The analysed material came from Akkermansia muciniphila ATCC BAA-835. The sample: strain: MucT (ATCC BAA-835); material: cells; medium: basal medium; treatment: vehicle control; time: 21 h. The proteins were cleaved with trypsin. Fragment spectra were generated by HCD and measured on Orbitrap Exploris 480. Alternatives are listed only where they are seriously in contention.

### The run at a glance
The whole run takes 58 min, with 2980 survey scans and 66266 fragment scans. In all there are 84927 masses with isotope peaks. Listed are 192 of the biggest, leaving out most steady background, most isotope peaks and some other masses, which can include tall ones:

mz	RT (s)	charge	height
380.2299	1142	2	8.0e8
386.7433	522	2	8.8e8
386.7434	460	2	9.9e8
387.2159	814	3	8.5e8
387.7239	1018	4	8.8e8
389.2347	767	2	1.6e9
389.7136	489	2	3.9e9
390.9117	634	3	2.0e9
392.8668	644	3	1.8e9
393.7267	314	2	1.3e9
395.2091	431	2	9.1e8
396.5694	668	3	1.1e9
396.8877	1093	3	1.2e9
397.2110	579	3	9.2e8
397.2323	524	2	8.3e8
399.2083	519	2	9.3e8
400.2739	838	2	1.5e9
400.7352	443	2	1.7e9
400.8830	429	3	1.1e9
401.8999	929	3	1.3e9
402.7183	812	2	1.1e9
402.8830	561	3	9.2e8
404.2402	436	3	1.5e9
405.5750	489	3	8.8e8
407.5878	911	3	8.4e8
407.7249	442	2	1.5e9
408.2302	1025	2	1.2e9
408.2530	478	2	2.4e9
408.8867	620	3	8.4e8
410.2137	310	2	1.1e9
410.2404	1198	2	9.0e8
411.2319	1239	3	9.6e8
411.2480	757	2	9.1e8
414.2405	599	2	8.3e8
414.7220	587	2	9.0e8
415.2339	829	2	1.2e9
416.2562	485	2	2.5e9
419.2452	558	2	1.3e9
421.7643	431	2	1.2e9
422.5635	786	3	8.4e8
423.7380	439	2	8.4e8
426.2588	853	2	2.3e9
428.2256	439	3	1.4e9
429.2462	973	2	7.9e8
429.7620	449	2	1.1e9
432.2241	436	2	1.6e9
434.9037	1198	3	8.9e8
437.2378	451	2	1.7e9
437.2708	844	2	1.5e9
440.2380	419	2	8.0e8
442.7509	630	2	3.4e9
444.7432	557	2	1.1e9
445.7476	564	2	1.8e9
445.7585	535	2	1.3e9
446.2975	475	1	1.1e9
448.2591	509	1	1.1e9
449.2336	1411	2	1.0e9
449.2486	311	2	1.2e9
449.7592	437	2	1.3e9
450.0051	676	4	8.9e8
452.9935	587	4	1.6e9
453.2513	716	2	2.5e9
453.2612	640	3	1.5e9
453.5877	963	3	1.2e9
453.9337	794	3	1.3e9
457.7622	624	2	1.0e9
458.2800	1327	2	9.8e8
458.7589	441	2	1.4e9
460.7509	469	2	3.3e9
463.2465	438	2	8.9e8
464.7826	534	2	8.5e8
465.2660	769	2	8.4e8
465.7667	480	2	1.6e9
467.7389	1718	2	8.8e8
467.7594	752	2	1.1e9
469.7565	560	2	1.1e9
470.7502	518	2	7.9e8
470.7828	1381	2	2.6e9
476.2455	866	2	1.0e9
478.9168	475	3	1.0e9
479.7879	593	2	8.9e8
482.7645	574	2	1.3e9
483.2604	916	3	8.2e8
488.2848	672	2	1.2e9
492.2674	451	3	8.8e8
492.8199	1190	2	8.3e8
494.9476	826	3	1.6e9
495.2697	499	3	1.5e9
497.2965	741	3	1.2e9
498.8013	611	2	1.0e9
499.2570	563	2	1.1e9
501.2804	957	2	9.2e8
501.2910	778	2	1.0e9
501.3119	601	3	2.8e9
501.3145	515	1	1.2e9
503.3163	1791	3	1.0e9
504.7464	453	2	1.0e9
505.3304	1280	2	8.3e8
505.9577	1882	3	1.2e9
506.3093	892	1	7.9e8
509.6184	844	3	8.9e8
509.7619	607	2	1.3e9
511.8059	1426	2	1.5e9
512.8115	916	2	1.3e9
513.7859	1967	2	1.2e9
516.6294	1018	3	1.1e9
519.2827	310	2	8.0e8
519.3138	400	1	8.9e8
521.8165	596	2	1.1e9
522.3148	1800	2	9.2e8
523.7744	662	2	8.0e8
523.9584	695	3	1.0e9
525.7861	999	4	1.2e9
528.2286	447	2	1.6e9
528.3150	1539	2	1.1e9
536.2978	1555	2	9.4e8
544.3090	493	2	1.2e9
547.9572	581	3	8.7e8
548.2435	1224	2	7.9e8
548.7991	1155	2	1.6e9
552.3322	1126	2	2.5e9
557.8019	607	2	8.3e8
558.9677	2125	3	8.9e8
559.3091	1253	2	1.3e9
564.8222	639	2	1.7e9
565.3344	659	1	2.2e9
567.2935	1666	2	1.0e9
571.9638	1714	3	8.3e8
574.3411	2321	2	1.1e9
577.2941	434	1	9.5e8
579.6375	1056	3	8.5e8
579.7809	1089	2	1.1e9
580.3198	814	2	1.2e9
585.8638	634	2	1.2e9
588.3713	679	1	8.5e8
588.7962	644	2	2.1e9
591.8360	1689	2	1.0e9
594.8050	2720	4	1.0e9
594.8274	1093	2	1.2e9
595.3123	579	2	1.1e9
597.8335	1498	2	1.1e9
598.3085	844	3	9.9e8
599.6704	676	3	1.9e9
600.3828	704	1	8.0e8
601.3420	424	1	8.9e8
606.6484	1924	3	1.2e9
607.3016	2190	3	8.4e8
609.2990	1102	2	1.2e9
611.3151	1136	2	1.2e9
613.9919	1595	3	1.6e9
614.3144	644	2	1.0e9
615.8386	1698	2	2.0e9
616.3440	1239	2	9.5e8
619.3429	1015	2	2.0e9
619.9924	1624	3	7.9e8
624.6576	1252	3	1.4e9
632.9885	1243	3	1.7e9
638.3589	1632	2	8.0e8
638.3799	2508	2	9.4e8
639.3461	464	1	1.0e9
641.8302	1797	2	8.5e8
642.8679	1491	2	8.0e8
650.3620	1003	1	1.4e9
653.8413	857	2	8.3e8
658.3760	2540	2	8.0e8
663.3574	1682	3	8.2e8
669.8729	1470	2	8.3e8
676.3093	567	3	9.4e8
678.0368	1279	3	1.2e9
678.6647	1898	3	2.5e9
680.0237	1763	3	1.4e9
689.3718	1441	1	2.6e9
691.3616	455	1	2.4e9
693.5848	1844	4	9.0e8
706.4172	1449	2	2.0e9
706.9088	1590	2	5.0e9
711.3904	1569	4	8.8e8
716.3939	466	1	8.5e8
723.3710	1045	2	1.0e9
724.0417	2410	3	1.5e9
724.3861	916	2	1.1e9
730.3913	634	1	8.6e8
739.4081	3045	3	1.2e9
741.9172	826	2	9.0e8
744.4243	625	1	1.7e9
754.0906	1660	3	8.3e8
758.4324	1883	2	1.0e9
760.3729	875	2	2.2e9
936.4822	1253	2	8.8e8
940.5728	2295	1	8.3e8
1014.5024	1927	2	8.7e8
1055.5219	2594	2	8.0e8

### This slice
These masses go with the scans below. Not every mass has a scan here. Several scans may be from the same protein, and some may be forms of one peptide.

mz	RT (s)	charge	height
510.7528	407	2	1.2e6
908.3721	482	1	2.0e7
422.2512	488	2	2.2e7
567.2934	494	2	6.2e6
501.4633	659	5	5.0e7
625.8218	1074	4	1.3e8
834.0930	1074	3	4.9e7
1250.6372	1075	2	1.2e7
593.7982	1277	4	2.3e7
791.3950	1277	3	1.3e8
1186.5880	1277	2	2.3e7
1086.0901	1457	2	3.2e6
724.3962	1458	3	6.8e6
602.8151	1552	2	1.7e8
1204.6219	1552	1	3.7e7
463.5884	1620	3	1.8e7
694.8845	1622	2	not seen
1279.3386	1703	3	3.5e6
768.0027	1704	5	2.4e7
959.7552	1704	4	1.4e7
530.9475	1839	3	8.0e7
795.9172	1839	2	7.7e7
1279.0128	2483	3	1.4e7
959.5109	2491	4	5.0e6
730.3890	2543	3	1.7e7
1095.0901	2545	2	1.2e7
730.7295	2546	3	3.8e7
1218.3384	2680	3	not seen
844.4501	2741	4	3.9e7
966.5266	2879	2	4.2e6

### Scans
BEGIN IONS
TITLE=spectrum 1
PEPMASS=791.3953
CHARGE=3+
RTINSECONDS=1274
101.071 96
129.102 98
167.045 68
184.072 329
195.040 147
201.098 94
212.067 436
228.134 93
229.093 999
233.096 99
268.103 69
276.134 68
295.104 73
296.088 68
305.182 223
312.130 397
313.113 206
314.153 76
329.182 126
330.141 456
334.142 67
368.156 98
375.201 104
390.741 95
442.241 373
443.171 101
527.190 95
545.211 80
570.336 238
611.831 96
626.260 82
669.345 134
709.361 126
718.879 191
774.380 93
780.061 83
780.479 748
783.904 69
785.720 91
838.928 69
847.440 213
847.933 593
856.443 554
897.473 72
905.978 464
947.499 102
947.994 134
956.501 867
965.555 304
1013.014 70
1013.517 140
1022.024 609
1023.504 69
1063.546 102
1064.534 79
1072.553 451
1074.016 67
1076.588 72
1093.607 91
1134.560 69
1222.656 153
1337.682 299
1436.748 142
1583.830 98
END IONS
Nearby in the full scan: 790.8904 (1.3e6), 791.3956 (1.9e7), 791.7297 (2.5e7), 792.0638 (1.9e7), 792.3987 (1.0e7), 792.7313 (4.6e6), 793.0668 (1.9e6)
Ranked matches:
- NNTMTVQFVDEQGQPIKHSAK (firm, 99%)
Peak identities:
b2	229.093
y17(2+)	956.501
y7	780.479
y18(2+)	1022.024
y15-17(2+)	847.933
y15(2+)	856.443
y16(2+)	905.978
b3	330.141
y19(2+)	1072.553
b2-17	212.067
b3-18	312.130
y4	442.241
y9	965.555
y12	1337.682
y5	570.336
y3	305.182
y15-18(2+)	847.440
b3-17	313.113
y13(2+)	718.879
y11	1222.656
y13	1436.748
y18-17(2+)	1013.517
y12(2+)	669.345
y17-17(2+)	947.994
int TVQ	329.182
int VQF	375.201
y19-18(2+)	1063.546
y17-18(2+)	947.499
b4-18	443.171
int TM	233.096
y1-18	129.102
y14	1583.830
imm. Q	101.071
y11(2+)	611.831
y7(2+)	390.741
a2	201.098
int VQ	228.134
parent-17(3+)	785.720
y10	1093.607
y10-17	1076.588
y18-18(2+)	1013.014
y14-17(2+)	783.904
int QF	276.134
int TMT	334.142

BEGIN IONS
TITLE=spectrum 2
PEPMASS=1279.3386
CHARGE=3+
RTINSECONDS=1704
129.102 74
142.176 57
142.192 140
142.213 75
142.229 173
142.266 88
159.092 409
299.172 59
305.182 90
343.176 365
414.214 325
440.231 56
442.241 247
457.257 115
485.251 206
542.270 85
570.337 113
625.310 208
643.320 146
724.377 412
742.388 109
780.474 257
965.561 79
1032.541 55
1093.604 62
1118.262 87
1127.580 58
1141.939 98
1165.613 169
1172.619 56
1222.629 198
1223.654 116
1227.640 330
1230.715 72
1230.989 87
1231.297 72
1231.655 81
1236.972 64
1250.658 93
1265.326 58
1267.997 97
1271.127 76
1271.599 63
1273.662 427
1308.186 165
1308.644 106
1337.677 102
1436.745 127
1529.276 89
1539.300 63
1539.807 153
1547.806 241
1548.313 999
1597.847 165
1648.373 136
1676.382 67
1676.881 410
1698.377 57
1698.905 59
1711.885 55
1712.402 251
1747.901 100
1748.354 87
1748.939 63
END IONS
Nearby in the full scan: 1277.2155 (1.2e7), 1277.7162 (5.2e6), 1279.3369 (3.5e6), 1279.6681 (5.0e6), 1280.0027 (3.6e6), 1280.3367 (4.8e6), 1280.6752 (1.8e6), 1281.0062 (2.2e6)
Compared with scan 1, the neutral mass is about 1463.83 Da heavier. Recurring here: that scan's y3, y4, y5, y7, y9, y10, y12 and y13.
Ranked matches:
- GVWAAGTVPVEIRKNNTMTVQFVDEQGQPIKHSAK (good, 90%)
Peak identities:
parent-17(3+)	1273.662
b8-18	724.377
imm. W	159.092
b3	343.176
b4	414.214
y7	780.474
y4	442.241
y27(2+)	1547.806
b7-18	625.310
b5	485.251
y27-17(2+) isotope	1539.807
b7	643.320
y13	1436.745
a5	457.257
y5	570.337
b8	742.388
y12	1337.677
y3	305.182
b6	542.270
y9	965.561
a2	129.102
y30(2+)	1676.382
y27-17(2+)	1539.300
y10	1093.604
y15	1711.885

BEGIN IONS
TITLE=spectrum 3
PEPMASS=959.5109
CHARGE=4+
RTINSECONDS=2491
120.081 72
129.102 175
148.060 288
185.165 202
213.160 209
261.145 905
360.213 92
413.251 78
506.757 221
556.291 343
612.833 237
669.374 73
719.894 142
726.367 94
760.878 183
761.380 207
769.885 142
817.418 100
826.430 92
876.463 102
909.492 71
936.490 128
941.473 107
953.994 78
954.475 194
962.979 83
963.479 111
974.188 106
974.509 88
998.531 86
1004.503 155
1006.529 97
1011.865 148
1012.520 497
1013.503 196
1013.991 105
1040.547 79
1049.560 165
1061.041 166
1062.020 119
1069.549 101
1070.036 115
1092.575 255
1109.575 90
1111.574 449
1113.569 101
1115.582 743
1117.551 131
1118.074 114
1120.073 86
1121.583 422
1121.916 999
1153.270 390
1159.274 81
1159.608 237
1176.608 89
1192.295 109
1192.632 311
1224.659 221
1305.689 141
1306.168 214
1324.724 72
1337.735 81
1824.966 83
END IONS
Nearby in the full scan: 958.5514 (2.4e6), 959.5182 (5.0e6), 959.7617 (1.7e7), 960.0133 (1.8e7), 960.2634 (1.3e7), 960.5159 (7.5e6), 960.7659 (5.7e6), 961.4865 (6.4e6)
Ranked matches:
- GVNGLKEQDAVIITGTIDPHSTPEHPVLNIESIVIE (good, 90%)
Peak identities:
b32(3+) isotope	1121.916
y2	261.145
b22-17(2+)	1115.582
b10	1012.520
b11	1111.574
b32(3+)	1121.583
b11(2+)	556.291
b34(3+) isotope	1192.632
y1	148.060
b31(3+)	1092.575
b12(2+)	612.833
b33(3+) isotope	1159.608
b10(2+)	506.757
b12	1224.659
y24(2+)	1306.168
int VI	213.160
int VI-28	185.165
a2	129.102
b30(3+)	1049.560
b29(3+)	1011.865
b14(2+)	719.894
b34(3+)	1192.295
b9	941.473
y3	360.213
b8	826.430
y20(2+)	1120.073
b18	1824.966
b13	1337.735
b33(3+)	1159.274
int NGLK	413.251
b13(2+)	669.374

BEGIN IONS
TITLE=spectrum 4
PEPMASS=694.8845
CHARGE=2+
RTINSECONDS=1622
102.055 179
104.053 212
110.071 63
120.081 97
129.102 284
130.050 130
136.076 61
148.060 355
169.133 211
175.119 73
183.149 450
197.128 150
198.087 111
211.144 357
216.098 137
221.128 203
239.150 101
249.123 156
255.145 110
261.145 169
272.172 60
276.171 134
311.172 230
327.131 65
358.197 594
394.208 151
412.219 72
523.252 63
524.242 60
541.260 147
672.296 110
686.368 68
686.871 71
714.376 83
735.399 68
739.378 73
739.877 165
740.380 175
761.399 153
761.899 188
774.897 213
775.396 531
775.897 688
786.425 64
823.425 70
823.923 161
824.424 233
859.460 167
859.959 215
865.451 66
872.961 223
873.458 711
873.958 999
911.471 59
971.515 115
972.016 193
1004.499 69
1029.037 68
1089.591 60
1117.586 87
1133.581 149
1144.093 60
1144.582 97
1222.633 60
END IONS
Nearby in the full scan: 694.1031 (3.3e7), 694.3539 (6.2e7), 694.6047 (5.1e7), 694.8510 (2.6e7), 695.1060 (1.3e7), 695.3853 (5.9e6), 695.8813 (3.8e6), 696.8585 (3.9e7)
Ranked matches:
- VRFAENMVGLPR (fair, 70%)
Peak identities:
imm. M	104.053
imm. E	102.055
y10	1133.581
y2-17	255.145
b2-17	239.150
imm. F	120.081
b10	1117.586
y1	175.119
parent-17(2+) isotope	686.871
b9	1004.499
parent-17(2+)	686.368
y7	786.425
y2	272.172
a10	1089.591

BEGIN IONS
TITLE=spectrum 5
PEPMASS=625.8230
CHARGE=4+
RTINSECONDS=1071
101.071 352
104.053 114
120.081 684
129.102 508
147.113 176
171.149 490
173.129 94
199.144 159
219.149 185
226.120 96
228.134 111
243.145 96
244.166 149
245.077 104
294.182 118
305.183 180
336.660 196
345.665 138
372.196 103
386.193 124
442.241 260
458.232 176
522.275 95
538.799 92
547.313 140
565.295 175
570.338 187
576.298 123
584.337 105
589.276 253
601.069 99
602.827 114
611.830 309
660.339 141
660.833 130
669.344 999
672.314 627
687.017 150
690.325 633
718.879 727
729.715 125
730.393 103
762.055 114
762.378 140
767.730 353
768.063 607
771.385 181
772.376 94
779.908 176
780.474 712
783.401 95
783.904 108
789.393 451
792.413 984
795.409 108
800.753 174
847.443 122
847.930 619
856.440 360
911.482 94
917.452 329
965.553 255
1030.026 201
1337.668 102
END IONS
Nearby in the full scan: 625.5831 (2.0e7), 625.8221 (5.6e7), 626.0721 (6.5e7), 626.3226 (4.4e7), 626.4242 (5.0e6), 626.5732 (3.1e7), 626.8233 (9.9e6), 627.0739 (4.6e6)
Against scan 1, the neutral mass is about 128.10 Da heavier. The peaks in common include scan 1's y4, y5, y7, y9, y11(2+), y12(2+), y13(2+) and y15(2+). Moved by the same mass: that scan's b3 to 458.232 (b4 here).
Ranked matches:
- KNNTMTVQFVDEQGQPIKHSAK (firm, 99%)
Peak identities:
y12(2+)	669.344
y14(2+)	792.413
y13(2+)	718.879
y7	780.474
imm. F	120.081
b6	690.325
b6-18	672.314
y15-17(2+)	847.930
y1-18	129.102
b7	789.393
y15(2+)	856.440
imm. Q	101.071
b8	917.452
y11(2+)	611.830
y4	442.241
y9	965.553
b5	589.276
b18(2+)	1030.026
b6-18(2+)	336.660
y5	570.338
b7-18	771.385
y3	305.183
b4	458.232
y1	147.113
b18(3+)	687.017
y12-18(2+)	660.339
y10(2+)	547.313
b6(2+)	345.665
y12-17(2+)	660.833
b7-18(2+)	386.193
y15-18(2+)	847.443
imm. M	104.053
y11-18(2+)	602.827
int VQ	228.134
y14-17(2+)	783.904
int DE	245.077
b2	243.145
b2-17	226.120
y14-18(2+)	783.401
y10-17(2+)	538.799

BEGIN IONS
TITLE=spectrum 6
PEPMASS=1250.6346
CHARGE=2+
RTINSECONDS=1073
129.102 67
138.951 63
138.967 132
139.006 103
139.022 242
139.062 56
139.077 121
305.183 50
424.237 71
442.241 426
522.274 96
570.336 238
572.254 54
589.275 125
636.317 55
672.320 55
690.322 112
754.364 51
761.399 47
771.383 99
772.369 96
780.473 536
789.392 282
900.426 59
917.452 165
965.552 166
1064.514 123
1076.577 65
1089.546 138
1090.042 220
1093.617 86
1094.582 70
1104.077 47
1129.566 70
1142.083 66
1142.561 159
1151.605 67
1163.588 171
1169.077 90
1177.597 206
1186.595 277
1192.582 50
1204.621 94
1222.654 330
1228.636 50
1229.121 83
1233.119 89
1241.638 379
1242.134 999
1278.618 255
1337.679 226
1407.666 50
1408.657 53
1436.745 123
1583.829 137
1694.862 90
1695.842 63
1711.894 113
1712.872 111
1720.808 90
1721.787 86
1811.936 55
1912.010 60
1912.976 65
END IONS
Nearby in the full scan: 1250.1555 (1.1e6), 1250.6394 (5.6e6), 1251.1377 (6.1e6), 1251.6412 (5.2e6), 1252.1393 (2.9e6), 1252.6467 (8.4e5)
The same neutral mass as scan 5, at another charge and at about the same time. The peaks in common include that scan's b6, b7, b8, y3, y4, y5, y7 and y9.
Ranked matches:
- KNNTMTVQFVDEQGQPIKHSAK (firm, 99%)
Peak identities:
parent-17(2+)	1242.134
y7	780.473
y4	442.241
parent-18(2+)	1241.638
y11	1222.654
b7	789.392
y21(2+)	1186.595
b11	1278.618
y5	570.336
y12	1337.679
b19-17(2+)	1090.042
b21(2+)	1177.597
b10	1163.588
y9	965.552
b8	917.452
b19-18(2+)	1089.546
y14	1583.829
b5	589.275
b9	1064.514
y13	1436.745
y15	1711.894
b6	690.322
b7-18	771.383
b7-17	772.369
b21-17(2+)	1169.077
b15	1720.808
y15-17	1694.862
y10	1093.617
y4-18	424.237
y20(2+)	1129.566
y1-18	129.102
b20(2+)	1142.083
y10-17	1076.577
y17	1912.010
b8-17	900.426
b6-18	672.320
b5-17	572.254
b12 isotope	1408.657
b12	1407.666
y3	305.183
a7	761.399

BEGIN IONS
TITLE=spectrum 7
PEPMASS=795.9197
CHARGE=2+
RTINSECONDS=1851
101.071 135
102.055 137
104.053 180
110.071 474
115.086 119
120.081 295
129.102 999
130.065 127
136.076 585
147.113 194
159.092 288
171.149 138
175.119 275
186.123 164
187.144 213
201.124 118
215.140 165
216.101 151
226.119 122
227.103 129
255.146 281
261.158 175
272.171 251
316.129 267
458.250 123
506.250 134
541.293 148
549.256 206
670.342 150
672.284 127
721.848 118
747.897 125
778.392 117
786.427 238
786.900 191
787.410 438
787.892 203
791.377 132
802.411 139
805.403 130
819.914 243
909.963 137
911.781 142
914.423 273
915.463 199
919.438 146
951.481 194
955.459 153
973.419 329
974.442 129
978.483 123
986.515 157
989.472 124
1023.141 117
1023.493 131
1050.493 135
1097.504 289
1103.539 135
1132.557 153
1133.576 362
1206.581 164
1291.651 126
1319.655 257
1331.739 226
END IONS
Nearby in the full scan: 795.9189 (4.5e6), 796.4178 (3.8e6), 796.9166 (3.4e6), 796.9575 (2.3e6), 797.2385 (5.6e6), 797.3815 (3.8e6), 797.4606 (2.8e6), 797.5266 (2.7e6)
Ranked matches:
- MAVRFAENMVGLPR (firm, 99%)
Peak identities:
parent-17(2+)	787.410
y10	1133.576
imm. F	120.081
y2-17	255.146
y1	175.119
b12	1319.655
y2	272.171
y7	786.427
y8	915.463
parent-18(2+)	786.900
imm. M	104.053
b11	1206.581
y9	986.515
b8	919.438
imm. E	102.055
b9	1050.493
b7	805.403
b4	458.250

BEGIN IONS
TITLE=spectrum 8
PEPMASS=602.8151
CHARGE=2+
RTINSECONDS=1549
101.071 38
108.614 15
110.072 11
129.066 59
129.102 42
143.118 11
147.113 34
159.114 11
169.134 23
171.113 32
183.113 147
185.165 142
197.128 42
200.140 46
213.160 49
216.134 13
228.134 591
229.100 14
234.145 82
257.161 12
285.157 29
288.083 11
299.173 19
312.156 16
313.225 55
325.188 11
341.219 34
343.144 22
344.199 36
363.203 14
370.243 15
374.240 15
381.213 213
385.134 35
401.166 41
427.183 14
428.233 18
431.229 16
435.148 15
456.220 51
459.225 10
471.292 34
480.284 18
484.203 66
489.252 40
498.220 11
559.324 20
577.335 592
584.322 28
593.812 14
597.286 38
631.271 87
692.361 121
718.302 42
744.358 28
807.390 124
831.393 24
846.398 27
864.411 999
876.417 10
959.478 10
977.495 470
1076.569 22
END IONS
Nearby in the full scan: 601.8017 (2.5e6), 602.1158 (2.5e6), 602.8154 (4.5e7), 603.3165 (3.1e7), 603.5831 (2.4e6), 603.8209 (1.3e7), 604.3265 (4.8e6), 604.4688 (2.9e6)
Ranked matches:
- GAVIGDDPVFSK (firm, 99%)
Peak identities:
y8	864.411
y5	577.335
b3	228.134
y9	977.495
y3	381.213
int VI-28	185.165
y7	807.390
y6	692.361
y2	234.145
b2	129.066
a4	313.225
int VI	213.160
a3	200.140
int PV	197.128
y1-18	129.102
int IGDD	401.166
y9(2+)	489.252
a2	101.071
int PVF	344.199
int GDDP	385.134
b4	341.219
y1	147.113
int AV	171.113
y8-18	846.398
int PV-28	169.134
y10	1076.569
y5-18	559.324
y4	480.284
int DPV	312.156
int PVFS	431.229
parent-18(2+)	593.812
int DDPV	427.183
y3-18	363.203
y2-18	216.134
int AV-28	143.118
int GDD	288.083
y9-18	959.478
int DPVF	459.225

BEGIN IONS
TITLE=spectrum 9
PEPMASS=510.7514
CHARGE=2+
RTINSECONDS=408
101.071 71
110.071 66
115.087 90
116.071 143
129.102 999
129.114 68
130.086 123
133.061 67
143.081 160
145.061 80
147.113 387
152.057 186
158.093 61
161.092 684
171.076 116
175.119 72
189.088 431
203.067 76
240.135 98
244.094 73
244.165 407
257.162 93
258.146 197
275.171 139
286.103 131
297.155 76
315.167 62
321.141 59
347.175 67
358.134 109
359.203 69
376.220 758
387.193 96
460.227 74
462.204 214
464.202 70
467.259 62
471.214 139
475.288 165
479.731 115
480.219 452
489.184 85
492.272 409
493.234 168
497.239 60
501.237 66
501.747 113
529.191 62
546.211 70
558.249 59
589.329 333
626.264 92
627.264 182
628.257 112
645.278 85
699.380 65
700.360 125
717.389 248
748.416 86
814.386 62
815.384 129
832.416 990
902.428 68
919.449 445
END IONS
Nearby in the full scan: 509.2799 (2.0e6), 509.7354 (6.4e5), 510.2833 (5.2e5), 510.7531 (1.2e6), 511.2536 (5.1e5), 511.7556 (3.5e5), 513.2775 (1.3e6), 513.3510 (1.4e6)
Ranked matches:
- TSDQNVTQK (firm, 99%)
Peak identities:
y1-18	129.102
y7	832.416
y3	376.220
a2	161.092
y8	919.449
b2	189.088
y1	147.113
y5	589.329
y6	717.389
y2-17	258.146
y4	475.288
y2	275.171
b3-18	286.103
y7-17	815.384
y6-17	700.360
y1-17	130.086
b2-18	171.076
parent-18(2+)	501.747
b6-17	628.257
int DQN	358.134
y2-18	257.162
b6	645.278
int SD	203.067
int NVT-18	297.155
y8(2+)	460.227
int DQ	244.094
imm. Q	101.071
b5	546.211
y8-17	902.428
y6-18	699.380
b5-17	529.191
int NVT	315.167

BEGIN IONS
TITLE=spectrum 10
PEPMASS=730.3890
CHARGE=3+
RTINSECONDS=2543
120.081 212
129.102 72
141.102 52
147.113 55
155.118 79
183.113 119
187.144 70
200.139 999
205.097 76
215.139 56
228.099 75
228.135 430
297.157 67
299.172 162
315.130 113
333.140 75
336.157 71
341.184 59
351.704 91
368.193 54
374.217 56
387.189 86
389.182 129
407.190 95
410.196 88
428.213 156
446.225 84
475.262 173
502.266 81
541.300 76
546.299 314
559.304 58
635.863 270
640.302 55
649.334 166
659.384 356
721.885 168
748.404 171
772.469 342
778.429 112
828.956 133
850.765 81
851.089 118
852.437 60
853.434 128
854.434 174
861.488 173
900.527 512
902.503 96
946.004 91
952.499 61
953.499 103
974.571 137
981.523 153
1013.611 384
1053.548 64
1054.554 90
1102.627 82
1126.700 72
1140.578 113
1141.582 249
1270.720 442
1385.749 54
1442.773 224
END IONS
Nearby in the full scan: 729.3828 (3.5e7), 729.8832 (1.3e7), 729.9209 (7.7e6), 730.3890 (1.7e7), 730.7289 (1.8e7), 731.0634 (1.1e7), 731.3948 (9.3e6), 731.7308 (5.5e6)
Ranked matches:
- NIASFTIGDPAQLLVNMKEK (good, 90%)
Peak identities:
a2	200.139
y11	1270.720
b2	228.135
y11(2+)	635.863
y13	1442.773
imm. F	120.081
y7	861.488
y6	748.404
y13(2+)	721.885
y5	649.334
b3	299.172
y18(2+)	981.523
y8	974.571
y15(2+)	828.956
y14(2+)	778.429
int ASFT	407.190
y17(2+)	946.004
int TIGD	387.189
y9	1102.627
y1-18	129.102
int SFT	336.157
int TI-28	187.144
int PAQ	297.157
int TI	215.139
y1	147.113
b4-18	368.193
y12	1385.749
Likely co-fragmented peptide: SSASLLQLLATQAR (2+), giving b4 333.140, y3 374.217, b5 446.225, y4 475.262, y5 546.299, y6 659.384, y7 772.469, y8 900.527, y9 1013.611, y10 1126.700

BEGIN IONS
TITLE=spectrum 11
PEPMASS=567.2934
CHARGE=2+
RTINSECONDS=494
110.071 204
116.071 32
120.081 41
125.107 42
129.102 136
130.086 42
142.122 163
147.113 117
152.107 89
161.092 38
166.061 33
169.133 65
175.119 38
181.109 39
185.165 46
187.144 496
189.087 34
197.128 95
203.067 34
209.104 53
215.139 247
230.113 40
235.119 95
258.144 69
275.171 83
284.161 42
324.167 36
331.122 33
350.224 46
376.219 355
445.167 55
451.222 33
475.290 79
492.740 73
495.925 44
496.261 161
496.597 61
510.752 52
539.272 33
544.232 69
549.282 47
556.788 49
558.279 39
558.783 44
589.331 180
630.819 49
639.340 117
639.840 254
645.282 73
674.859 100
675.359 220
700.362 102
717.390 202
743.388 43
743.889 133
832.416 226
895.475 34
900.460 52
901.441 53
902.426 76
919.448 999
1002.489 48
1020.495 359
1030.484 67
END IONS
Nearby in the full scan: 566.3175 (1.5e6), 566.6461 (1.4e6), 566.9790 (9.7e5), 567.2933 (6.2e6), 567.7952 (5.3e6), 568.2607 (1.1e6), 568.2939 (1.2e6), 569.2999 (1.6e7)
Relative to scan 9, this peptide measures about 113.08 Da heavier. Shared peaks include scan 9's y1, y2, y3, y4, y5, y6, y7 and y8.
Ranked matches:
- LTSDQNVTQK (firm, 99%)
Peak identities:
y8	919.448
a2	187.144
y9	1020.495
y3	376.219
b2	215.139
y7	832.416
y6	717.390
y5	589.331
y1-18	129.102
y1	147.113
y6-17	700.362
b2-18	197.128
y2	275.171
y4	475.290
y8-17	902.426
y2-17	258.144
int SDQN	445.167
y8-18	901.441
y9(2+)	510.752
y9-18	1002.489
parent-17(2+)	558.783
b3-18	284.161
y1-17	130.086
int TQ	230.113
int TS-28	161.092
int SD	203.067
int TS	189.087
y8-18(2+)	451.222
int SDQ	331.122

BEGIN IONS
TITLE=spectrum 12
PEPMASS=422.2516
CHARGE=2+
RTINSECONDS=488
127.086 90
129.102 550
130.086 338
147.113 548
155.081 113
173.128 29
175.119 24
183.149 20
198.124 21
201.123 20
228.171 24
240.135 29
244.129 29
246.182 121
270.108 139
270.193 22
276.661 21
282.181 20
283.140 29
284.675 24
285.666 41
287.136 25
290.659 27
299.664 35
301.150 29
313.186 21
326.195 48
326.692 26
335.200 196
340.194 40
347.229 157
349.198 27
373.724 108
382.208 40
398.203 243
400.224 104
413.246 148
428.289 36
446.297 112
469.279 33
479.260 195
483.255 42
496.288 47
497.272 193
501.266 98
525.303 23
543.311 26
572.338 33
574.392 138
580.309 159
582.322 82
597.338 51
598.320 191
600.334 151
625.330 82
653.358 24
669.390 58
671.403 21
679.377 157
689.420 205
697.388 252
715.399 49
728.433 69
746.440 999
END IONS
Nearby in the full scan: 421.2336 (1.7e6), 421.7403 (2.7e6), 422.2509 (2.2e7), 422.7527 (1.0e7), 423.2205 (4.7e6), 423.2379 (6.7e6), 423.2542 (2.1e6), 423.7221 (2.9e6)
Ranked matches:
- PGDKVTVK (firm, 99%)
Peak identities:
y7	746.440
y1-18	129.102
y1	147.113
y1-17	130.086
b7	697.388
b4	398.203
y6	689.420
b5-18	479.260
b5	497.272
b6	598.320
b6-18	580.309
b7-18	679.377
y3	347.229
parent-18(2+)	413.246
b3	270.108
y5	574.392
y2	246.182
b2	155.081
y4	446.297
y7(2+)	373.724
a2	127.086
y7-18	728.433
a7	669.390
b7-18(2+)	340.194
y4-18	428.289
b6(2+)	299.664
a5	469.279
int GDK	301.150
int DK	244.129
int VT-28	173.128
b5-18(2+)	240.135
b7(2+)	349.198
b6-18(2+)	290.659
y2-18	228.171
y6-18	671.403
int VT	201.123

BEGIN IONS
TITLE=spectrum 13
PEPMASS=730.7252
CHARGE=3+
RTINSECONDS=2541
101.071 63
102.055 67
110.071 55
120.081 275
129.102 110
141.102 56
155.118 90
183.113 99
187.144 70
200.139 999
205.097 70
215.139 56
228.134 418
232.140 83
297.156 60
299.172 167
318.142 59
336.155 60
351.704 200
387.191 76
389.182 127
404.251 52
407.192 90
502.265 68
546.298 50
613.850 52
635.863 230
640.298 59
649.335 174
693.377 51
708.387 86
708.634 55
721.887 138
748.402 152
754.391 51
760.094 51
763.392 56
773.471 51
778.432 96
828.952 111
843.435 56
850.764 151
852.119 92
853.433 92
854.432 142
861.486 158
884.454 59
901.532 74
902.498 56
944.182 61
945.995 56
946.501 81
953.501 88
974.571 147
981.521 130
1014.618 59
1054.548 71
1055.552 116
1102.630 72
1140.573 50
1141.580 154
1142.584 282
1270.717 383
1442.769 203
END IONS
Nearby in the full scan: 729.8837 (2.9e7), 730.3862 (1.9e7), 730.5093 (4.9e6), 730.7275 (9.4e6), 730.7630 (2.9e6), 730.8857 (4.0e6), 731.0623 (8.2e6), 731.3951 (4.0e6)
Ranked matches:
- NIASFTIGDPAQLLVNMKEK at M+1 (good, 90%)
Peak identities:
a2	200.139
b2	228.134
y11	1270.717
imm. F	120.081
y11(2+)	635.863
y13	1442.769
y5	649.335
b3	299.172
y7	861.486
y6	748.402
y8	974.571
y13(2+)	721.887
y18(2+)	981.521
y15(2+)	828.952
y1-18	129.102
y14(2+)	778.432
int ASFT	407.192
y9	1102.630
int TI-28	187.144
imm. E	102.055
imm. Q	101.071
int SFT	336.155
int PAQ	297.156
int TI	215.139
y3	404.251
y12(2+)	693.377

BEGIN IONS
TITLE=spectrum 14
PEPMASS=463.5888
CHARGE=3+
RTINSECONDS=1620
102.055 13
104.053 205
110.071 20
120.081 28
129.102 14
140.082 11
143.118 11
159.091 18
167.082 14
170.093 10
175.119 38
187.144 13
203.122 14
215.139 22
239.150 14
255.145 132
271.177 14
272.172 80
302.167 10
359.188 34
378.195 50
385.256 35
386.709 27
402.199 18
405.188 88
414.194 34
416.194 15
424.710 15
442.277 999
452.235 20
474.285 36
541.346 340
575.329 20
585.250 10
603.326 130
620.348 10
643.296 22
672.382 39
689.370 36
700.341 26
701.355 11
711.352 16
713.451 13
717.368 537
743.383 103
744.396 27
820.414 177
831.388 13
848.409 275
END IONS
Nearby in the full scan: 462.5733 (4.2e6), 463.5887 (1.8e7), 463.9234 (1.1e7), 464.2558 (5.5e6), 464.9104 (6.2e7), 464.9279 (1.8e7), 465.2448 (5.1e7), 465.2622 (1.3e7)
Against scan 7, this peptide measures about 202.08 Da lighter. Recurring here: that scan's y1 and y2. Shifted by that mass: scan 7's b7 to 603.326 (b5 here), b8 to 717.368 (b6 here), b9 to 848.409 (b7 here).
Ranked matches:
- VRFAENMVGLPR (firm, 99%)
Peak identities:
y4	442.277
b6	717.368
y5	541.346
b7	848.409
imm. M	104.053
a7	820.414
y2-17	255.145
b5	603.326
y2	272.172
y6	672.382
y1	175.119
b4	474.285
a6	689.370
y3	385.256
b6(2+)	359.188
b2-17(2+)	120.081
b6-17	700.341
a5	575.329
b7(2+)	424.710
b7-17(2+)	416.194
b2-17	239.150
y5(2+)	271.177
b7-17	831.388
imm. E	102.055
b5(2+)	302.167

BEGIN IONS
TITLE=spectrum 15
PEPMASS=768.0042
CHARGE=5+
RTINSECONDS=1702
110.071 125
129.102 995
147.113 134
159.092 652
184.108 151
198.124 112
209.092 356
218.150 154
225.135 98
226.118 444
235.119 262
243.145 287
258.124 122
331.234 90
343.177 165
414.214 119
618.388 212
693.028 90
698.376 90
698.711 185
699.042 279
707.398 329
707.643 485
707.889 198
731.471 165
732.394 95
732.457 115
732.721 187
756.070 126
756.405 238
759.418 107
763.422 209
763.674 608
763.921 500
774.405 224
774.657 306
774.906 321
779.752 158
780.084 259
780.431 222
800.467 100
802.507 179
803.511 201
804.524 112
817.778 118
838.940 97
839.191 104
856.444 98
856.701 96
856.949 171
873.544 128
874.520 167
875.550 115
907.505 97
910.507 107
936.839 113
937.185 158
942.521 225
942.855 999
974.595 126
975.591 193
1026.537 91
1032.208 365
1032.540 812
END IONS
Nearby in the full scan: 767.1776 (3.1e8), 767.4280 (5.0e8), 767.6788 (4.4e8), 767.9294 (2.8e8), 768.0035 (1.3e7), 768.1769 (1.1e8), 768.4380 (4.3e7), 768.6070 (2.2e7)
Ranked matches:
- GVWAAGTVPVEIRKNNTMTVQFVDEQGQPIKHSAK (tentative, 60%)
Peak identities:
a2	129.102
y27(3+) isotope	1032.540
imm. W	159.092
y27(3+)	1032.208
y15(2+) isotope	856.949
b3	343.177
y2	218.150
y1	147.113
imm. H	110.071
b4	414.214
y15(2+)	856.444
Likely co-fragmented peptide: NKPHVNVGTIGHVDHGKTSLTAAITSVLAK (4+), giving b2 243.145, y3 331.234, y7 731.471, y8 802.507, y9 873.544, y10 974.595

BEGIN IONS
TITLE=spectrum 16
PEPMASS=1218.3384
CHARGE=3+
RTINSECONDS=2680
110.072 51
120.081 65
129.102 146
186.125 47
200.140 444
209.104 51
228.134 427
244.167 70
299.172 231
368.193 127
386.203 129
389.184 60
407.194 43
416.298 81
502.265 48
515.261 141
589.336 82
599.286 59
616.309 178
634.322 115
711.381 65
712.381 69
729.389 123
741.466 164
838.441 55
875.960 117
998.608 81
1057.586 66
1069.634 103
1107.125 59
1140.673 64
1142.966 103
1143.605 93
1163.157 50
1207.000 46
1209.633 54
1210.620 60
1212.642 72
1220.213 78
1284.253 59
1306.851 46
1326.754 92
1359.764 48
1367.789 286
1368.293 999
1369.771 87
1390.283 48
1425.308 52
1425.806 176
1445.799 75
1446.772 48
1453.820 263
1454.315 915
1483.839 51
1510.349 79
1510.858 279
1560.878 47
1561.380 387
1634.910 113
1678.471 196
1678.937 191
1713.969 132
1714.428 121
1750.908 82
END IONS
Relative to scan 10, the neutral mass is about 1463.85 Da heavier. Shared peaks include scan 10's b2 and b3. Shifted by that mass, divided by the ion's charge: scan 10's y11(2+) to 1367.789 (y25(2+) here), y13(2+) to 1453.820 (y27(2+) here), y14(2+) to 1510.349 (y28(2+) here), y15(2+) to 1560.878 (y29(2+) here).
Ranked matches:
- NIASFTIGDPAQLLVNMKEKGVWAAGTVPVEIRK (good, 90%)
Peak identities:
a2	200.140
b2	228.134
y25(2+)	1367.789
y27(2+)	1453.820
b3	299.172
b6-18	616.309
y13	1425.806
y6	741.466
y1-18	129.102
b5-18	515.261
b4	386.203
b4-18	368.193
b7-18	729.389
b6	634.322
y10	1069.634
y12	1326.754
y3	416.298
y9	998.608
y28(2+)	1510.349
parent-17(3+)	1212.642
imm. F	120.081
y11	1140.673
int MKE	389.184
y26(2+)	1425.308
y21(2+)	1163.157
y29(2+)	1560.878
int ASFT	407.194

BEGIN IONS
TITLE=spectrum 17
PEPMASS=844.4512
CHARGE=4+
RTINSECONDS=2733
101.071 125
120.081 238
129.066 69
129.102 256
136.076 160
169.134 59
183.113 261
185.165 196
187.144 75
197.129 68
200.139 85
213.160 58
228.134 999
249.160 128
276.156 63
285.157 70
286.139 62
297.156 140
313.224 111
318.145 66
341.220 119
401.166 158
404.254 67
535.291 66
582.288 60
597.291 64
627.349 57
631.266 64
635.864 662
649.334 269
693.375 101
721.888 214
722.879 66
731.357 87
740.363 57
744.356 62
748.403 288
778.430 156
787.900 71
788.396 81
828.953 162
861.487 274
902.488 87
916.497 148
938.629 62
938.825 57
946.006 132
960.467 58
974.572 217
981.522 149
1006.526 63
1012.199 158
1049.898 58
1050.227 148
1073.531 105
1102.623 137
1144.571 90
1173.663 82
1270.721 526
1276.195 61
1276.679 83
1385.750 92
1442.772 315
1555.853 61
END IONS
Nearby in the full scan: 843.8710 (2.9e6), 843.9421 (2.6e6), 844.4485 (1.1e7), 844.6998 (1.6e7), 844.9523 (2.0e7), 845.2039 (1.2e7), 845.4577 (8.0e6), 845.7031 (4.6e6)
Relative to scan 10, the neutral mass is about 1185.63 Da heavier. The peaks in common include that scan's y11(2+), y12, y13, y13(2+), y14(2+), y15(2+), y17(2+) and y18(2+).
Ranked matches:
- GAVIGDDPVFSKNIASFTIGDPAQLLVNMKEK (firm, 99%)
Peak identities:
b3	228.134
y11(2+)	635.864
y11	1270.721
y13	1442.772
y6	748.403
y7	861.487
y5	649.334
y1-18	129.102
imm. F	120.081
y8	974.572
y13(2+)	721.888
int VI-28	185.165
y15(2+)	828.953
int IGDD	401.166
y28(3+)	1012.199
y14(2+)	778.430
y18(2+)	981.522
y25(3+)	916.497
int PAQ	297.156
y9	1102.623
y17(2+)	946.006
a2	101.071
b4	341.220
a4	313.224
y12(2+)	693.375
y12	1385.750
y16(2+)	902.488
a3	200.139
y10	1173.663
b2	129.066
int PV	197.129
y3	404.254
y4	535.291
y2	276.156
int IGD	286.139
y14	1555.853
y23(2+)	1276.195
int PV-28	169.134
int VI	213.160
y11-17(2+)	627.349

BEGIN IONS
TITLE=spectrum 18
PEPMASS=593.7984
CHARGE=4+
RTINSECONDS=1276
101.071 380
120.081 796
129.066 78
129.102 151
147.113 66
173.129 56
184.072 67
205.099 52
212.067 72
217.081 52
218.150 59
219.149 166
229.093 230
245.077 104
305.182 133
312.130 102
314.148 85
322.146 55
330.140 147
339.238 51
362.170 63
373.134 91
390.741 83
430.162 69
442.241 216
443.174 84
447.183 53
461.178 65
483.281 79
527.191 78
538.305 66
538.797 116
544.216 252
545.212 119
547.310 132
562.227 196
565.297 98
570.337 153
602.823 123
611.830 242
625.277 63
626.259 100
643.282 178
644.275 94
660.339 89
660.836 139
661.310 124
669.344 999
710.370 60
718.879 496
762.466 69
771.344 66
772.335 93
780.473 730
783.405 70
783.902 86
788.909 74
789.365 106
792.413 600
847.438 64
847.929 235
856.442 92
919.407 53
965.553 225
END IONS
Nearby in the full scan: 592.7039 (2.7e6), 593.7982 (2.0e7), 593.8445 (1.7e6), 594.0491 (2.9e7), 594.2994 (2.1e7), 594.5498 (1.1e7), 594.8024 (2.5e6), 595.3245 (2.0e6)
The same neutral mass as scan 1, in a different charge state and at about the same time. Recurring here: scan 1's y5, y7, y7(2+), y9, y11(2+), y12(2+), y13(2+) and y15(2+).
Ranked matches:
- NNTMTVQFVDEQGQPIKHSAK (firm, 99%)
Peak identities:
y12(2+)	669.344
imm. F	120.081
y7	780.473
y14(2+)	792.413
y13(2+)	718.879
imm. Q	101.071
b5-18	544.216
y11(2+)	611.830
y15-17(2+)	847.929
b2	229.093
y9	965.553
y4	442.241
b5	562.227
b6-18	643.282
y5	570.337
y1-18	129.102
b3	330.140
y12-17(2+)	660.836
y3	305.182
y10(2+)	547.310
y11-18(2+)	602.823
y10-17(2+)	538.797
int DE	245.077
b3-18	312.130
b6-17	644.275
b7-17	772.335
y15(2+)	856.442
int DEQ	373.134
y12-18(2+)	660.339
y14-17(2+)	783.902
int QGQ	314.148
b4-18	443.174
y7(2+)	390.741
y9(2+)	483.281
b2-17	212.067
y14-18(2+)	783.405
y7-18	762.466
y10-18(2+)	538.305
b7-18	771.344
y1	147.113
b4	461.178
y15-18(2+)	847.438
int FVD	362.170
y13-17(2+)	710.370
y2	218.150
b8-17	919.407
int DE-28	217.081
int PIK	339.238

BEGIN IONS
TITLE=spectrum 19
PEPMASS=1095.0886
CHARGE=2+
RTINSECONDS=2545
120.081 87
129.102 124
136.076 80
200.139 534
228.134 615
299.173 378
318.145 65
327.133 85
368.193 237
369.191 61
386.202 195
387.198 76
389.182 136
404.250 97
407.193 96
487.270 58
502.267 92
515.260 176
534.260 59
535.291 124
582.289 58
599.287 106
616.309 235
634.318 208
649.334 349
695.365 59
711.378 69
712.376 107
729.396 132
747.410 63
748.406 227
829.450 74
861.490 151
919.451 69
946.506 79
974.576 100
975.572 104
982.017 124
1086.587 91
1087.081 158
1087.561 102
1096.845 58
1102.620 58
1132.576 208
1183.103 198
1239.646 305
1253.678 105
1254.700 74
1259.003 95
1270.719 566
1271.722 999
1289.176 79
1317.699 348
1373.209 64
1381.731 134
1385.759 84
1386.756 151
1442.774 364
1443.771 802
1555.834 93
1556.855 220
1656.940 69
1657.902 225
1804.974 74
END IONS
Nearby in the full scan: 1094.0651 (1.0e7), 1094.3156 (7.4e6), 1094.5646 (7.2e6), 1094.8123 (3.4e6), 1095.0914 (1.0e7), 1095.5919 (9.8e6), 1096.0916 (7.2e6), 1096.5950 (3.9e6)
The same neutral mass as scan 10, in a different charge state and at about the same time. The peaks in common include scan 10's y5, y6, y7, y8, y9, y11, y12 and y13.
Ranked matches:
- NIASFTIGDPAQLLVNMKEK (firm, 99%)
Peak identities:
b2	228.134
y11	1270.719
a2	200.139
b3	299.173
y13	1442.774
y5	649.334
b4-18	368.193
b6-18	616.309
y6	748.406
b6	634.318
b4	386.202
b5-18	515.260
parent-17(2+) isotope	1087.081
y7	861.490
int MKE	389.182
b7-18	729.396
y1-18	129.102
y4	535.291
y11-17	1253.678
y8 isotope	975.572
b11	1087.561
y8	974.576
y3	404.250
int ASFT	407.193
y14	1555.834
parent-17(2+)	1086.587
imm. F	120.081
y12	1385.759
b9	919.451
b7	747.410
y9	1102.620

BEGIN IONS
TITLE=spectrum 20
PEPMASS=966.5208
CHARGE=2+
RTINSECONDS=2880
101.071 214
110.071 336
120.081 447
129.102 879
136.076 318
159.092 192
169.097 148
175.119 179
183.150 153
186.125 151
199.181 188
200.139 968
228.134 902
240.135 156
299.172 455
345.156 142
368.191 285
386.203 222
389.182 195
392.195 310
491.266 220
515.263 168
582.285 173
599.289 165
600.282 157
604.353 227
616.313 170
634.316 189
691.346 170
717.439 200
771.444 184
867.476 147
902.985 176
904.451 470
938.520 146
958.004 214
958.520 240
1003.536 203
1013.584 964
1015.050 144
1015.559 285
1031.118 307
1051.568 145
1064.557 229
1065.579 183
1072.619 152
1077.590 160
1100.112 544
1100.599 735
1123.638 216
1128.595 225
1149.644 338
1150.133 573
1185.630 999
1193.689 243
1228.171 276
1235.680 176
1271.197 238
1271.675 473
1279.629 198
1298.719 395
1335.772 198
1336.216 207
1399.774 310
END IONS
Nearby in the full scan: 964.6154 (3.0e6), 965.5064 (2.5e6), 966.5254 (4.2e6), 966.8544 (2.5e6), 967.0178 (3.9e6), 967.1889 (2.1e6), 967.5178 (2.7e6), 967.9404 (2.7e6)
Against scan 10, this peptide measures about 257.12 Da lighter. The peaks in common include that scan's b2 and b3. Moved by the same mass: that scan's y8 to 717.439 (y6 here), y11 to 1013.584 (y9 here), y13 to 1185.630 (y11 here).
Ranked matches:
- NIASFTIGDPAQLLVNMK (firm, 99%)
Peak identities:
y11	1185.630
a2	200.139
y9	1013.584
b2	228.134
y1-18	129.102
b3	299.172
imm. F	120.081
y12	1298.719
y13	1399.774
y3	392.195
b4-18	368.191
y5	604.353
y10	1128.595
b4	386.203
y4	491.266
parent-17(2+)	958.004
imm. Q	101.071
y6	717.439
b6	634.316
b6-18	616.313
b5-18	515.263
int PA	169.097

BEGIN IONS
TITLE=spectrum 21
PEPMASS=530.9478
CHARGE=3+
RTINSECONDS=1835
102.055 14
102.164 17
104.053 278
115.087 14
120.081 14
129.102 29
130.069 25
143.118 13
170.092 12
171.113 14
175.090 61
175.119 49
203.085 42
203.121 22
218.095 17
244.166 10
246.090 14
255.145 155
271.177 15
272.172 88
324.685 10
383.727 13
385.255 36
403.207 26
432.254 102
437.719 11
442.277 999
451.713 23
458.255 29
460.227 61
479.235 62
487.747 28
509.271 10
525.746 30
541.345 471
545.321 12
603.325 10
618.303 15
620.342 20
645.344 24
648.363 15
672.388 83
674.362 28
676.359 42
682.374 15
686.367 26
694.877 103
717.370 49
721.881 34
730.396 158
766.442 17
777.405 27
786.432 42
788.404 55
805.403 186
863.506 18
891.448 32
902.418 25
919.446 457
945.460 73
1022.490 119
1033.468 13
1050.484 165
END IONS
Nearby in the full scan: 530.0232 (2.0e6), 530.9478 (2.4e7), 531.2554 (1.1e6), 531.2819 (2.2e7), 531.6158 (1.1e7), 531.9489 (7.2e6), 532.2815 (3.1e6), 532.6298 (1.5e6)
Same neutral mass as scan 7, in a different charge state and at about the same time. Recurring here: scan 7's b4, b7, b8, b9, y1, y2 and y7.
Ranked matches:
- MAVRFAENMVGLPR (firm, 99%)
Peak identities:
y4	442.277
y5	541.345
b8	919.446
imm. M	104.053
b7	805.403
b9	1050.484
y13(2+)	730.396
y2-17	255.145
a9	1022.490
y12(2+)	694.877
y2	272.172
y6	672.388
b8(2+)	460.227
a2	175.090
y1	175.119
y7	786.432
b6	676.359
b2	203.085
y3	385.255
y13-17(2+)	721.881
a8	891.448
b9(2+)	525.746
b4	458.255
a7	777.405
b7(2+)	403.207
y12-17(2+)	686.367
b8-17	902.418
y11(2+)	645.344
b8-17(2+)	451.713
int NM-28	218.095
y5(2+)	271.177
a6	648.363
imm. F	120.081
imm. E	102.055
int NM	246.090
int AV	171.113
b9-17	1033.468
int AV-28	143.118

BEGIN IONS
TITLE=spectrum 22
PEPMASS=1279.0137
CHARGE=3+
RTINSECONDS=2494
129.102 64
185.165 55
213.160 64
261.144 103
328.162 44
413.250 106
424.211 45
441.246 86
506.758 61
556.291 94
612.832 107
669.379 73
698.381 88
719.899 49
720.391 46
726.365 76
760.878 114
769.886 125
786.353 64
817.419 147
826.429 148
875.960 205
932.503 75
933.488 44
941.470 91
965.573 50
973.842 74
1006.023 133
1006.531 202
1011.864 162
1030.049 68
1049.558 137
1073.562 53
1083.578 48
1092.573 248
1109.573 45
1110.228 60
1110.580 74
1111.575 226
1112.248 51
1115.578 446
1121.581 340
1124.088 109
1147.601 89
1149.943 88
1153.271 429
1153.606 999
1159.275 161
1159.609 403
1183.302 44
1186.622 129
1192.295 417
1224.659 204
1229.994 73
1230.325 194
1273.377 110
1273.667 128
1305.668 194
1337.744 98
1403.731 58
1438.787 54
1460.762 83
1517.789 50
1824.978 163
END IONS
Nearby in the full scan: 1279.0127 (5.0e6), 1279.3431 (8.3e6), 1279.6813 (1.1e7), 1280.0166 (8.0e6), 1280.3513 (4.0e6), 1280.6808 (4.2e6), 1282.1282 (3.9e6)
The same neutral mass as scan 3, in a different charge state and at about the same time. The peaks in common include scan 3's b11(2+), b12, b12(2+), b13, b13(2+), b14(2+), b18 and y2.
Ranked matches:
- GVNGLKEQDAVIITGTIDPHSTPEHPVLNIESIVIE (good, 90%)
Peak identities:
b22-17(2+)	1115.578
b11	1111.575
b12	1224.659
y18(2+) isotope	1006.531
b25(2+)	1305.668
b18	1824.978
y18(2+)	1006.023
b22(2+)	1124.088
b12(2+)	612.832
a5	413.250
y2	261.144
b13	1337.744
b11(2+)	556.291
b9	941.470
b7	698.381
b5	441.246
b13(2+)	669.379
b20(2+)	1030.049
a2	129.102
b10(2+)	506.758
b27(2+)	1403.731
b14	1438.787
b21(2+)	1073.562
b14(2+)	719.899
a11	1083.578
b4	328.162

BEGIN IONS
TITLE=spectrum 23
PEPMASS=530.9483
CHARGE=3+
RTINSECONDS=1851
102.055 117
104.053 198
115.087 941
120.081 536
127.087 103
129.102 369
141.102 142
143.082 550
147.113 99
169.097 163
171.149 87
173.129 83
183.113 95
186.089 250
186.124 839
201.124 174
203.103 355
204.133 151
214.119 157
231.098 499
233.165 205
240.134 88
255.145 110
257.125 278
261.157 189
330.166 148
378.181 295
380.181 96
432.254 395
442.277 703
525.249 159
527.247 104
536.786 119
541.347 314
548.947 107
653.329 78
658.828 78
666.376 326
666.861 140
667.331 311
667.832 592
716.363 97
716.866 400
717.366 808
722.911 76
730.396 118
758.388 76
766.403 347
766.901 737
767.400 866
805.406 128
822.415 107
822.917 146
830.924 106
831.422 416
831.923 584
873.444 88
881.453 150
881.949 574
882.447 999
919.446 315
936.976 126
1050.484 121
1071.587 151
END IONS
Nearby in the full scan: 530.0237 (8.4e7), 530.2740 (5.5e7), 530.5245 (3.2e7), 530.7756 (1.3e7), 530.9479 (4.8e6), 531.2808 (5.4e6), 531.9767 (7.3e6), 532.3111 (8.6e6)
Same precursor as scan 21 and at about the same time. The peaks in common include that scan's b7, b8, b9, y4, y5 and y13(2+).
Ranked matches:
- MAVRFAENMVGLPR (good, 90%)
Peak identities:
y4	442.277
imm. F	120.081
b8	919.446
y5	541.347
imm. M	104.053
b7	805.406
b9	1050.484
y13(2+)	730.396
imm. E	102.055
y2-17	255.145

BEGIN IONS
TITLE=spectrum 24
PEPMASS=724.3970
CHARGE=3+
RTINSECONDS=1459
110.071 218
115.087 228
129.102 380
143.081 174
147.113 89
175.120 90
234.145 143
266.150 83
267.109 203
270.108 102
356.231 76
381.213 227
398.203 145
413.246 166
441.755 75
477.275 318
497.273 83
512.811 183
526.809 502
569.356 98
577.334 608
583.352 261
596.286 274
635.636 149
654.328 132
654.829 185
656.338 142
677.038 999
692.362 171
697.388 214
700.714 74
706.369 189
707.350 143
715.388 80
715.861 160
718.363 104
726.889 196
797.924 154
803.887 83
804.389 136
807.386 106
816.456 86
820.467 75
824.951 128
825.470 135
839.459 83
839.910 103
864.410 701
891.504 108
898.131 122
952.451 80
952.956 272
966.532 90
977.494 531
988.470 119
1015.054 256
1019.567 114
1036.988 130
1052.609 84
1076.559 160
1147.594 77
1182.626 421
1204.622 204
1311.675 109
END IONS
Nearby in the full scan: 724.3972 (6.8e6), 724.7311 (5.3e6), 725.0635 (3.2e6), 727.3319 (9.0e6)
Relative to scan 8, this peptide measures about 966.55 Da heavier. The peaks in common include scan 8's y2, y3, y5, y6, y7, y8, y9 and y10.
Ranked matches:
- AAPGDKVTVKGAVIGDDPVFSK (firm, 99%)
Peak identities:
y20(3+)	677.038
y8	864.410
y5	577.334
y9	977.494
y1-18	129.102
y20(2+)	1015.054
a2	115.087
y3	381.213
y12	1204.622
b2	143.081
y6	692.362
y10	1076.559
b17(2+)	797.924
int PGDK	398.203
y2	234.145
y7	807.386
int PGD	270.108
y19(2+)	966.532
y1	147.113
y16(2+)	816.456
b9	839.459
int PGDKV	497.273
y11	1147.594
int VKGA	356.231
y21(3+)	700.714

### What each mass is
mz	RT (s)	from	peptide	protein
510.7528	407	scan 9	TSDQNVTQK	Uncharacterized protein (B2ULK3)
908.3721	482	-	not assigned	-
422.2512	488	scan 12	PGDKVTVK	Uncharacterized protein (B2ULK3)
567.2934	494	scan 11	LTSDQNVTQK	Uncharacterized protein (B2ULK3)
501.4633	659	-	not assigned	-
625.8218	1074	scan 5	KNNTMTVQFVDEQGQPIKHSAK	Uncharacterized protein (B2ULK3)
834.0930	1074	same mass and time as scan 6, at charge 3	KNNTMTVQFVDEQGQPIKHSAK	Uncharacterized protein (B2ULK3)
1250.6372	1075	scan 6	KNNTMTVQFVDEQGQPIKHSAK	Uncharacterized protein (B2ULK3)
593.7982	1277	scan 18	NNTMTVQFVDEQGQPIKHSAK	Uncharacterized protein (B2ULK3)
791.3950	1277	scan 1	NNTMTVQFVDEQGQPIKHSAK	Uncharacterized protein (B2ULK3)
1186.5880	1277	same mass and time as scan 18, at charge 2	NNTMTVQFVDEQGQPIKHSAK	Uncharacterized protein (B2ULK3)
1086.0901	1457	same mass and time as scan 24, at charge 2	AAPGDKVTVKGAVIGDDPVFSK	Uncharacterized protein (B2ULK3)
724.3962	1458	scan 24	AAPGDKVTVKGAVIGDDPVFSK	Uncharacterized protein (B2ULK3)
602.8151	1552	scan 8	GAVIGDDPVFSK	Uncharacterized protein (B2ULK3)
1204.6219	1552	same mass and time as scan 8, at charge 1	GAVIGDDPVFSK	Uncharacterized protein (B2ULK3)
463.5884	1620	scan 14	VRFAENMVGLPR	Uncharacterized protein (B2ULK3)
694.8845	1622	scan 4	VRFAENMVGLPR (uncertain)	Uncharacterized protein (B2ULK3), if the peptide is right
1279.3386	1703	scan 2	GVWAAGTVPVEIRKNNTMTVQFVDEQGQPIKHSAK	Uncharacterized protein (B2ULK3)
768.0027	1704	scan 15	GVWAAGTVPVEIRKNNTMTVQFVDEQGQPIKHSAK (uncertain)	Uncharacterized protein (B2ULK3), if the peptide is right
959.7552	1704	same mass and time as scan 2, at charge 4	GVWAAGTVPVEIRKNNTMTVQFVDEQGQPIKHSAK	Uncharacterized protein (B2ULK3)
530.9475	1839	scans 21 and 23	MAVRFAENMVGLPR	Uncharacterized protein (B2ULK3)
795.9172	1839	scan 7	MAVRFAENMVGLPR	Uncharacterized protein (B2ULK3)
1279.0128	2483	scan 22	GVNGLKEQDAVIITGTIDPHSTPEHPVLNIESIVIE	Uncharacterized protein (B2ULK3)
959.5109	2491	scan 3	GVNGLKEQDAVIITGTIDPHSTPEHPVLNIESIVIE	Uncharacterized protein (B2ULK3)
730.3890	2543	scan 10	NIASFTIGDPAQLLVNMKEK	Uncharacterized protein (B2ULK3)
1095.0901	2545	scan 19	NIASFTIGDPAQLLVNMKEK	Uncharacterized protein (B2ULK3)
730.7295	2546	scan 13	NIASFTIGDPAQLLVNMKEK at M+1	Uncharacterized protein (B2ULK3)
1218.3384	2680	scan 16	NIASFTIGDPAQLLVNMKEKGVWAAGTVPVEIRK	Uncharacterized protein (B2ULK3)
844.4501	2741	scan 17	GAVIGDDPVFSKNIASFTIGDPAQLLVNMKEK	Uncharacterized protein (B2ULK3)
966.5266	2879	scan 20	NIASFTIGDPAQLLVNMK	Uncharacterized protein (B2ULK3)

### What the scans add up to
- Scans 1, 2, 3, 5, 6, 7, 8, 9, 10, 11, 12, 13, 14, 16, 17, 18, 19, 20, 21, 22, 23 and 24: 15 peptides of Uncharacterized protein (Amuc_1569, B2ULK3). These scans cover residues 28-51 and 61-173 of its 173 residues. Scans 4 and 15 may belong here too.